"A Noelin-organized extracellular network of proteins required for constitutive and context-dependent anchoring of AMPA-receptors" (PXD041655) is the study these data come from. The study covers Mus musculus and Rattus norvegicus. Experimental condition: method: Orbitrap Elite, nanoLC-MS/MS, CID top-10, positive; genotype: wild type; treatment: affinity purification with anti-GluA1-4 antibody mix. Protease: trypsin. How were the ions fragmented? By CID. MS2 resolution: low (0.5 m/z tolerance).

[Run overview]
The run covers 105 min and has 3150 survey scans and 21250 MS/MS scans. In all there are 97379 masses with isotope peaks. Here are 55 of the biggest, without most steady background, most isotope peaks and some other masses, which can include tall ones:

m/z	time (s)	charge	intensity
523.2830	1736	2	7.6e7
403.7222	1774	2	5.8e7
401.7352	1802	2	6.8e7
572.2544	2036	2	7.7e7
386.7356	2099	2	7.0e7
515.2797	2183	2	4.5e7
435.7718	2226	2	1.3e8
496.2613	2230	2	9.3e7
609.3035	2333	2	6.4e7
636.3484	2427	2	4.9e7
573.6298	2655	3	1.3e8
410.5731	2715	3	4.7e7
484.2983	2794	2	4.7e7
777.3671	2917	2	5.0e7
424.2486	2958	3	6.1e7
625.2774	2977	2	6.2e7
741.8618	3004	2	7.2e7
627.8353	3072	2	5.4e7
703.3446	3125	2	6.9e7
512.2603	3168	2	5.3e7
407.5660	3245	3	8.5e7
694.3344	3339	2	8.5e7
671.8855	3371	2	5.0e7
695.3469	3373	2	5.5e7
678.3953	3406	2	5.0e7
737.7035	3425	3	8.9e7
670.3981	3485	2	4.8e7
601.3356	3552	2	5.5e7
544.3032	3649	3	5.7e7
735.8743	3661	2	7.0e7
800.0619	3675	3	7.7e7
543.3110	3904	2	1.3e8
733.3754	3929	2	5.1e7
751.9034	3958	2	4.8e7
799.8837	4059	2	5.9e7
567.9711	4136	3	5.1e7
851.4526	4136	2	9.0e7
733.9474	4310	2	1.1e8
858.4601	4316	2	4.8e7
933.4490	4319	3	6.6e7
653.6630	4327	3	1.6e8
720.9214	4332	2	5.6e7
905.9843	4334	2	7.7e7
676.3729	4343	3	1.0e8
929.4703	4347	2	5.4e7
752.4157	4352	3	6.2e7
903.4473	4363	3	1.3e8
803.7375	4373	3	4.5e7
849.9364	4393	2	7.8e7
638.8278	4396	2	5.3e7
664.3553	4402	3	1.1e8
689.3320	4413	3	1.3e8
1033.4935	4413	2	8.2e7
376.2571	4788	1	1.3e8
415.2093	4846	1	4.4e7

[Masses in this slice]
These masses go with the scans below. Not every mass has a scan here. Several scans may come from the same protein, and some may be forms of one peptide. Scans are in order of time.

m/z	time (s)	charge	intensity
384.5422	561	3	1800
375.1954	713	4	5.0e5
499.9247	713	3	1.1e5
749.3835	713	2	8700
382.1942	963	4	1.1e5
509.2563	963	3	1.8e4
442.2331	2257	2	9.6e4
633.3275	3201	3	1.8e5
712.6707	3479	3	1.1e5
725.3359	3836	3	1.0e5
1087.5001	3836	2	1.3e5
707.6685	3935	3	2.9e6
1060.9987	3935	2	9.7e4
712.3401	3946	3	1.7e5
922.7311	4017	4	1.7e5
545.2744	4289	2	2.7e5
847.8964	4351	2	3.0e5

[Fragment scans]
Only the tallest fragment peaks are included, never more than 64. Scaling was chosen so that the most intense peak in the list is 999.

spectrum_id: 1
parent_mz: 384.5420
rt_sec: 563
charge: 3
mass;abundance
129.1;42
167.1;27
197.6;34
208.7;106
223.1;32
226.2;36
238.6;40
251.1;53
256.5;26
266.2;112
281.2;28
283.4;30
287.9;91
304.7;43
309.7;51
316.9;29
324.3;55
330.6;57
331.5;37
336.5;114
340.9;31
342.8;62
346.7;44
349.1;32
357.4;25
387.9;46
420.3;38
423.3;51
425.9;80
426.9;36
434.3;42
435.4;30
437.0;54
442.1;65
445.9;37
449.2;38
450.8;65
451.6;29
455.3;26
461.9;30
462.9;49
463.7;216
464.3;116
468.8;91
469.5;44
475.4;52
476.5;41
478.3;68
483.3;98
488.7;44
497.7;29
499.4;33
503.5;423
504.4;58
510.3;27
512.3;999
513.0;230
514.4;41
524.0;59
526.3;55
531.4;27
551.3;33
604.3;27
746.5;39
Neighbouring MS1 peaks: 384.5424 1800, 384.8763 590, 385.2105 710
Fragment annotation:
y3^2 +RLK 208.7
y4 +D 531.4
y4^2 266.2
y7^2 +HEE 463.7
y8^2 +P 512.3
b2 +KP 226.2
b8^2 503.5
Top candidate: KPHEEDRLK (99%)
Source protein: Intersectin-1 (Itsn1, Q9Z0R4)

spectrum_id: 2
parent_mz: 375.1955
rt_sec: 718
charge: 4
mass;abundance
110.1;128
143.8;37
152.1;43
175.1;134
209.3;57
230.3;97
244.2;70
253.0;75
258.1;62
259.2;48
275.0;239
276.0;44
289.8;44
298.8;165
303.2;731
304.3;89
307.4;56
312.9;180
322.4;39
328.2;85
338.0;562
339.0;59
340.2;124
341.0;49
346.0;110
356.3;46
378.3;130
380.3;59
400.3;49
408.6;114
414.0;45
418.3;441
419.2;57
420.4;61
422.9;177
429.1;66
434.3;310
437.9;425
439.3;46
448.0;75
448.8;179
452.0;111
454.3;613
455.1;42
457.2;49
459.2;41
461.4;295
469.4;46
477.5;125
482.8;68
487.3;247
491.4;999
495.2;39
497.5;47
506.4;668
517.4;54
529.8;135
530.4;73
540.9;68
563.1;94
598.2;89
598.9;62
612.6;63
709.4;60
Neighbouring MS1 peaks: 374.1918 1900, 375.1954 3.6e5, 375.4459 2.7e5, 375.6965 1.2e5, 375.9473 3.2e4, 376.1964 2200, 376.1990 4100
Fragment annotation:
y1 +R 175.1
y2 +K 303.2
y3 +D 418.3
y4 +V 517.4
y6^2 +QN 380.3
y7^2 +D 437.9
y8^2 +H 506.4
y8^3 338.0
y9^2 +L 563.1
y10^3 +V 408.6
y11^3 +H 454.3
b2 +HH 275.0
b4 +VL 487.3
b5^2 +H 312.9
b7^2 +DQ 434.3
b8^2 +N 491.4
b8^3 328.2
b9^2 +V 540.9
b10^2 +D 598.2
imm. H 110.1
y3 iso1 419.2
Top candidate: HHVLHDQNVDKR (99%)
Source protein: 2-oxoglutarate dehydrogenase complex component E1 (Ogdh, Q60597)

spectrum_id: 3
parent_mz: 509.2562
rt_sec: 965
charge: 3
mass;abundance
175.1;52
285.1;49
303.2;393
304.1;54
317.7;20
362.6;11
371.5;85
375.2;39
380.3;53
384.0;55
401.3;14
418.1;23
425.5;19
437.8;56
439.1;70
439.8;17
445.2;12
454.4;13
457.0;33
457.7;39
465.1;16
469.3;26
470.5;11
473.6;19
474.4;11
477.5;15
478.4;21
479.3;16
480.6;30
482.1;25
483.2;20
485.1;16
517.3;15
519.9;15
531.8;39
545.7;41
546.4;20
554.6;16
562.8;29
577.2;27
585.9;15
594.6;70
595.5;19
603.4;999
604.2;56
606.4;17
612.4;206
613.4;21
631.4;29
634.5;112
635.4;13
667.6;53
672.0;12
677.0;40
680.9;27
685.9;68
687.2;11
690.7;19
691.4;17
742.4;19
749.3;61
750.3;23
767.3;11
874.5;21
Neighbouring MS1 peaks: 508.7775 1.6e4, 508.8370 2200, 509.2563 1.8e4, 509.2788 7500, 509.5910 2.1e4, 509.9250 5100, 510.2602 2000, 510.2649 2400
Relative to scan 2, the neutral mass is about 27.99 Da heavier. Recurring here: that scan's y1, y3, y6^2, y7^2 and y9^2.
Fragment annotation:
y1 +R 175.1
y3 +DK 418.1
y5 +NV 631.4
y6^2 +Q 380.3
y7 +D 874.5
y7^2 437.8
y9^2 +LH 562.8
y11^2 +HV 680.9
b5-H2O 634.5
b6-H2O 749.3
y2 or b2 303.2
y6-H2O^2 or y6-NH3^2 371.5
b10-H2O^2 or y10-H2O^2 603.4
b10^2 or y10^2 612.4
b5-H2O iso1 635.4
b6-H2O iso1 750.3
Top candidate: [Formyl]-HHVLHDQNVDKR (85%)
Source protein: 2-oxoglutarate dehydrogenase complex component E1 (Ogdh, Q60597)

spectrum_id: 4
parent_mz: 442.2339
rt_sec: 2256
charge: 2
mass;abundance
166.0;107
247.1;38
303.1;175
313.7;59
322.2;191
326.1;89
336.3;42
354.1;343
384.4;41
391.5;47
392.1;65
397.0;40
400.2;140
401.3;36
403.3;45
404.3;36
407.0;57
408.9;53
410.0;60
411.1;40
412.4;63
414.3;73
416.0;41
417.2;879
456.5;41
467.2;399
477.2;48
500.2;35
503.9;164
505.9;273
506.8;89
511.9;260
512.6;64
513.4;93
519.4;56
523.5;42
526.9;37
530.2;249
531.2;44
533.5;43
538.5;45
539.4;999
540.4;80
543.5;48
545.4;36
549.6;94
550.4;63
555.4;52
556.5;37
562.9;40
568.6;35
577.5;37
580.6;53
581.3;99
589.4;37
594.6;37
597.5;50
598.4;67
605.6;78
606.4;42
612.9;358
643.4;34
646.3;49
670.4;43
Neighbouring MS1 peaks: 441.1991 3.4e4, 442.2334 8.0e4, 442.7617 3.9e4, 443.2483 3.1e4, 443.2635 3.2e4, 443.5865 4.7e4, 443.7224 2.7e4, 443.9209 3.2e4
Fragment annotation:
y2 +QR 303.1
y3 +N 417.2
y4 +L 530.2
y5 +L 643.4
y5^2 322.2
b3 +[Gln->pyro-Glu]-QEL 354.1
b4 +L 467.2
b5 +N 581.3
y3-NH3 400.2
a3 326.1
y3-NH3 iso1 401.3
y4 iso1 531.2
Top candidate: [Gln->pyro-Glu]-QELLNQR (95%)
Source protein: Intersectin-1 (Itsn1, Q9Z0R4)

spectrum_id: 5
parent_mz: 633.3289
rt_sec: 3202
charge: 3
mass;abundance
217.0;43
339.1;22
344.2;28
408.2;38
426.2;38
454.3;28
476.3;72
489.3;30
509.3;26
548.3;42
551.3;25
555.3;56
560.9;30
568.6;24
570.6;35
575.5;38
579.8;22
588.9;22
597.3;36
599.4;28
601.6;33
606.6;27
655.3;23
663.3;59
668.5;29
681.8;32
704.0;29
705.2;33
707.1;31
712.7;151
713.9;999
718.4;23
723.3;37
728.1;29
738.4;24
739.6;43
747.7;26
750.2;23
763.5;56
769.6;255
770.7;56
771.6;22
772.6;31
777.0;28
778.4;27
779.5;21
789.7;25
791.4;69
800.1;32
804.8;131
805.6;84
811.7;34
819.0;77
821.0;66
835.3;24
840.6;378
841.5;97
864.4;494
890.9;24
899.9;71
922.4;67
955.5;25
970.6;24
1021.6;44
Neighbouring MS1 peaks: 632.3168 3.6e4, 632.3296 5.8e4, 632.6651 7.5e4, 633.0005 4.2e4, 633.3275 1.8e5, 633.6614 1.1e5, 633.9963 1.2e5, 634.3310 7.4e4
Fragment annotation:
y5 489.3
y8 +TIH 840.6
y13^2 713.9
y14^2 +V 763.5
y15^2 +S[Formyl] 821.0
y16^2 +S 864.4
b7 668.5
b5-H2O 454.3
a8 769.6
y8 iso1 841.5
Top candidate: VASS[Formyl]VPVENFTIHGGLSR (80%); else VAS[Formyl]SVPVENFTIHGGLSR (10%)
Localization is not certain.
Source protein: 2-oxoglutarate dehydrogenase complex component E1 (Ogdh, Q60597)

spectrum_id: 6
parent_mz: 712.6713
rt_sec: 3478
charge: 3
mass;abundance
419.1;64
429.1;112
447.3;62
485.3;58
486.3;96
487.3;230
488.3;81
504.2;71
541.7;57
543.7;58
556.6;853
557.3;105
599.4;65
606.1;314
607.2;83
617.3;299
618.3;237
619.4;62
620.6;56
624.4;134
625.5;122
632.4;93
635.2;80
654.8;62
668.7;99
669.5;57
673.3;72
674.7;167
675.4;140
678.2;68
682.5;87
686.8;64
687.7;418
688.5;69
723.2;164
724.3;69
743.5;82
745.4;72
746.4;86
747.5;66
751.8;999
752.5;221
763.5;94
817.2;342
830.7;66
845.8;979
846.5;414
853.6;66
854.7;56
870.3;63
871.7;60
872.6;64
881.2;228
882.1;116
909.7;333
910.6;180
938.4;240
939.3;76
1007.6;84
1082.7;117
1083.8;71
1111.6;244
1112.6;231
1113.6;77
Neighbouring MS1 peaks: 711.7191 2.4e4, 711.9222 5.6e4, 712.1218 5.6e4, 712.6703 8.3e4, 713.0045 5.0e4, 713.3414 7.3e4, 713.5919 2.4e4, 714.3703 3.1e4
Fragment annotation:
y4 487.3
y5 +H 624.4
y10 1111.6
y10^2 556.6
y11^2 +V 606.1
y12^2 +Y 687.7
y14^2 +GA 751.8
y15^2 +M 817.2
y16^2 +G 845.8
y17^2 +A 881.2
y18^2 +G 909.7
b6 447.3
b8 +GM 635.2
b10 +GA 763.5
b7-H2O 486.3
b8-H2O 617.3
b10-H2O 745.4
y13^2 or y6 723.2
y19^2 or b20^2 938.4
y4 iso1 488.3
Top candidate: GGFGGAGMGAYVPSGFVHPQSR (99%)
Source protein: Rho GTPase-activating protein 32 (Arhgap32, Q811P8)

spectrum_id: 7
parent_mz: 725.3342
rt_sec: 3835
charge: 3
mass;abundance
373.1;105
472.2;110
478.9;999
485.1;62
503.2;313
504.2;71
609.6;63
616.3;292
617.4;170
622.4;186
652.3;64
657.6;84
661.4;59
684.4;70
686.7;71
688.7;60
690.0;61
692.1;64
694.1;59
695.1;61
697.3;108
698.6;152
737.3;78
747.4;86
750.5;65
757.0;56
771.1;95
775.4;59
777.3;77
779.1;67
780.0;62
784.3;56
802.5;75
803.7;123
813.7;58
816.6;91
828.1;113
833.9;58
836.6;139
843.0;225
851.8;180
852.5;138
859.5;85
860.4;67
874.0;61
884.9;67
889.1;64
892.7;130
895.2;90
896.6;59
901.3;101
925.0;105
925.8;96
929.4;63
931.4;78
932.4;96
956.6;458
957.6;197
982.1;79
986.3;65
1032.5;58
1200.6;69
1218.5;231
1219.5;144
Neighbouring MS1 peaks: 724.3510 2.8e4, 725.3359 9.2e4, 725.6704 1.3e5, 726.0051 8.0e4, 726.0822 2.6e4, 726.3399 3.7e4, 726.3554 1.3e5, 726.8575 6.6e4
Fragment annotation:
y5 503.2
y6 +L 616.3
y7 +W 802.5
y8 +G 859.5
y9 +P 956.6
y9^2 478.9
y12^2 +TGE 622.4
y16^2 851.8
y17^2 +V 901.3
b3 +GEW 373.1
b4 +V 472.2
b8 931.4
b9 +T 1032.5
b11 +GE 1218.5
b15^2 836.6
y16-H2O^2 843.0
b11-H2O 1200.6
b14-H2O^2 771.1
a7 775.4
y5 iso1 504.2
y9 iso1 957.6
b11 iso1 1219.5
Top candidate: GEWVDESQTGEPGWLGGELK (99%)
Source protein: a variant or close relative of Intersectin-1 (Itsn1, Q9Z0R4)

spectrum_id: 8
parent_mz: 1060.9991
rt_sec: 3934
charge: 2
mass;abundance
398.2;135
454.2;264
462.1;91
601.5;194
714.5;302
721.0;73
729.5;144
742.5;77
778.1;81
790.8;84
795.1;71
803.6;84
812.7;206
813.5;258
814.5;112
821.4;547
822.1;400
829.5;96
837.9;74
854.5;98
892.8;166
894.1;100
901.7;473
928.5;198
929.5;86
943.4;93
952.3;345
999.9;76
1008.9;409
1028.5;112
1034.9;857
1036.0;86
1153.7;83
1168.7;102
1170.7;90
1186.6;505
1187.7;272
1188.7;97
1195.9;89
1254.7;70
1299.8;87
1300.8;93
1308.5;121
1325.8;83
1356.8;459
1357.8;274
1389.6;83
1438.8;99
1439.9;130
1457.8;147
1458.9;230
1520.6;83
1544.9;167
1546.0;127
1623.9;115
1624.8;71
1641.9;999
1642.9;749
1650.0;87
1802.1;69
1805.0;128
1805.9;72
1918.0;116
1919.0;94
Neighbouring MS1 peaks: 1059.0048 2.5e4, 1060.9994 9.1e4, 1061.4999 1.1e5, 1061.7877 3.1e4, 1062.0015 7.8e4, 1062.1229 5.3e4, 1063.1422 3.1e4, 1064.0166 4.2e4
Fragment annotation:
y4 454.2
y5 +F 601.5
y6 +L 714.5
y7 +V 813.5
y8 +D 928.5
y10 +EE 1186.6
y11 +L 1299.8
y12 +G 1356.8
y13 +T 1457.8
y13^2 729.5
y14 +S 1544.9
y15 +P 1641.9
y15^2 821.4
y16 +C[Carbamidomethyl] 1802.1
y16^2 901.7
y17^2 +T 952.3
b12 1308.5
b14 +VL 1520.6
b16 +FH 1805.0
b17 +I 1918.0
y10-H2O 1168.7
y15-H2O 1623.9
b4-H2O 462.1
b13-H2O 1389.6
y7 iso1 814.5
y8 iso1 929.5
y10 iso1 1187.7
y12 iso1 1357.8
y14 iso1 1546.0
y15 iso1 1642.9
b16 iso1 1805.9
b17 iso1 1919.0
Top candidate: SMTC[Carbamidomethyl]PSTGLEEDVLFHIGK (99%)
Source protein: 2-oxoglutarate dehydrogenase complex component E1 (Ogdh, Q60597)

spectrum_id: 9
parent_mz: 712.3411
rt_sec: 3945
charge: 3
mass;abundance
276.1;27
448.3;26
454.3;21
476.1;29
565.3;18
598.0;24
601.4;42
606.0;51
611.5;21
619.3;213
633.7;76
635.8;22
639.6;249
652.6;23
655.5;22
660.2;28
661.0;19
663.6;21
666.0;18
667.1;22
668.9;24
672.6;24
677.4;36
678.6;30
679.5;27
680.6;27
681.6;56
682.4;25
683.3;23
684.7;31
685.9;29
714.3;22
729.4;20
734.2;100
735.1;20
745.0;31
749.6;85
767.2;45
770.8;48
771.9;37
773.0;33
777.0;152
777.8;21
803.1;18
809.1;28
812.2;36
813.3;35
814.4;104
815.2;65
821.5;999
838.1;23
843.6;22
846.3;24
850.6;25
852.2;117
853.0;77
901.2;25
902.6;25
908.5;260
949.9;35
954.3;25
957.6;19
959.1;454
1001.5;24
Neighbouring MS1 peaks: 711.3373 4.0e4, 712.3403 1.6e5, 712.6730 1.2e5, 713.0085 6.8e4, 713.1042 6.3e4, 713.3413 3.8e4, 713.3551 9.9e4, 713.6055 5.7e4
Against scan 8, this peptide measures about 14.02 Da heavier. Recurring here: that scan's y4, y5, y6, y13^2 and y15^2. Shifted by that mass, divided by the ion's charge: scan 8's y16^2 to 908.5, y17^2 to 959.1.
Fragment annotation:
y4 454.3
y5 +F 601.4
y6 +L 714.3
y13^2 729.4
y15^2 +PS 821.5
y16^2 +C[Propionamide] 908.5
y17^2 +T 959.1
b4-H2O 476.1
Top candidate: SMTC[Propionamide]PSTGLEEDVLFHIGK (90%)
Source protein: 2-oxoglutarate dehydrogenase complex component E1 (Ogdh, Q60597)

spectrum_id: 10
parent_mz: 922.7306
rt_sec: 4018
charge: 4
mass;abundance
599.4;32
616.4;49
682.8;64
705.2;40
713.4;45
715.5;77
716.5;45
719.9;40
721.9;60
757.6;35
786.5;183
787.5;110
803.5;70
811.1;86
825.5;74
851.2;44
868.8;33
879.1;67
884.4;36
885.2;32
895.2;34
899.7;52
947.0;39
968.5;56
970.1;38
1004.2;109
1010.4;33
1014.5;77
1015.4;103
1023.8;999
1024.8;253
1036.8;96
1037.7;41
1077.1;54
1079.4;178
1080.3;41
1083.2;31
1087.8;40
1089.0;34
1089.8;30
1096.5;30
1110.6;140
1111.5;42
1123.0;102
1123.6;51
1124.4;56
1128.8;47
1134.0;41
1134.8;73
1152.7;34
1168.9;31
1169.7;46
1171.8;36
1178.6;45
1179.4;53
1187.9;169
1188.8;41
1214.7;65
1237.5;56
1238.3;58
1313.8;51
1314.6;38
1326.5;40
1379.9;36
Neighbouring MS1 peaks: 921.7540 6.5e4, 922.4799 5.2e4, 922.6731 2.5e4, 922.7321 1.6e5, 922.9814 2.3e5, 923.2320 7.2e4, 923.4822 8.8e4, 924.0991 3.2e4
Fragment annotation:
y5 616.4
y6 +V 715.5
y7 +A 786.5
y8 +L 899.7
y9 +H 1036.8
y12 +VED 1379.9
y14^2 +KL 811.1
y18^2 1023.8
y19^2 +Q 1087.8
y20^2 +A 1123.0
y21^2 +E 1187.9
y27^3 1004.2
y30^3 +TM[Oxidation]A 1110.6
b10 1014.5
b12 +SL 1214.7
b13 +V 1313.8
y6 iso1 716.5
y7 iso1 787.5
y9 iso1 1037.7
b13 iso1 1314.6
Top candidate: SSLATM[Oxidation]AHAQSLVEAQPNVDKLVEDHLAVQSLIR selected as M+1 (80%); else SSLATM[Oxidation]AHAQSLVEAQPN[Deamidated]VDKLVEDHLAVQSLIR (5%)
Deamidation and a 13C precursor both add about 1 Da.
Source protein: 2-oxoglutarate dehydrogenase complex component E1 (Ogdh, Q60597)

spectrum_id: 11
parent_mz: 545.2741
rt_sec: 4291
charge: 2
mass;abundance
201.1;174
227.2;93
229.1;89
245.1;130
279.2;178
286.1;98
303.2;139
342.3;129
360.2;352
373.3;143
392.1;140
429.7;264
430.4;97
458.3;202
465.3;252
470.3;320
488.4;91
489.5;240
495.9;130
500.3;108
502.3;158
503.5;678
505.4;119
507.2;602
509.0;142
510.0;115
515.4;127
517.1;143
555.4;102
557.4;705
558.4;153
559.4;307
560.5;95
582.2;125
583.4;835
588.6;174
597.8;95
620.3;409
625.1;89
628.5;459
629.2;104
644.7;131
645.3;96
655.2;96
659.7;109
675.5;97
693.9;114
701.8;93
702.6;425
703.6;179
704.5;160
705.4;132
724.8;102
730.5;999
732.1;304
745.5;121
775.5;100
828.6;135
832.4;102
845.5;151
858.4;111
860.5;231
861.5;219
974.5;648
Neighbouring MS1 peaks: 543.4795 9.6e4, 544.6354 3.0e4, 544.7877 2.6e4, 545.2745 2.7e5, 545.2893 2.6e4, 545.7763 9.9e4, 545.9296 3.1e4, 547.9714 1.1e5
Fragment annotation:
y2 +EP 245.1
y3 +D 360.2
y4 +F 507.2
y5 +L 620.3
y7 +LQ 861.5
b2 +LD 229.1
b3 +L 342.3
b4 +Q 470.3
b5 +L 583.4
b6 +F 730.5
b7 +D 845.5
b8 +E 974.5
y2-H2O 227.2
a2 201.1
Top candidate: LDLQLFDEP (99%)
Source protein: Intersectin-1 (Itsn1, Q9Z0R4)

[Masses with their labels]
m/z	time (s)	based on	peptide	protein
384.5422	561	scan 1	KPHEEDRLK	Itsn1
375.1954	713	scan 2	HHVLHDQNVDKR	Ogdh
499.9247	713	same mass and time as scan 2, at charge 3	HHVLHDQNVDKR	Ogdh
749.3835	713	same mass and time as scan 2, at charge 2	HHVLHDQNVDKR	Ogdh
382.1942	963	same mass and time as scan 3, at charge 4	[Formyl]-HHVLHDQNVDKR	Ogdh
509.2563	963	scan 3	[Formyl]-HHVLHDQNVDKR	Ogdh
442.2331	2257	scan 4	[Gln->pyro-Glu]-QELLNQR	Itsn1
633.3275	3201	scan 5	VASS[Formyl]VPVENFTIHGGLSR (site uncertain)	Ogdh
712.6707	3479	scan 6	GGFGGAGMGAYVPSGFVHPQSR	Arhgap32
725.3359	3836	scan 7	GEWVDESQTGEPGWLGGELK	a variant or close relative of Itsn1
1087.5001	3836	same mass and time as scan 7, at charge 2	GEWVDESQTGEPGWLGGELK	a variant or close relative of Itsn1
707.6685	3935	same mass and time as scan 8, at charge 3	SMTC[Carbamidomethyl]PSTGLEEDVLFHIGK	Ogdh
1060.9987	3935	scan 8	SMTC[Carbamidomethyl]PSTGLEEDVLFHIGK	Ogdh
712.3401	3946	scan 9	SMTC[Propionamide]PSTGLEEDVLFHIGK	Ogdh
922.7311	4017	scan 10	SSLATM[Oxidation]AHAQSLVEAQPNVDKLVEDHLAVQSLIR selected as M+1 (uncertain)	Ogdh
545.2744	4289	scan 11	LDLQLFDEP	Itsn1
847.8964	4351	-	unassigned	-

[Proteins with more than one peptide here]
- Scans 1, 4, 7 and 11: 4 peptides of Intersectin-1 (Itsn1, Q9Z0R4) or of its close relatives.
- Scans 2, 3, 5, 8, 9 and 10: 4 peptides of 2-oxoglutarate dehydrogenase complex component E1 (Ogdh, Q60597). These scans cover residues 102-135, 601-637 and 687-698 of its 1023 residues.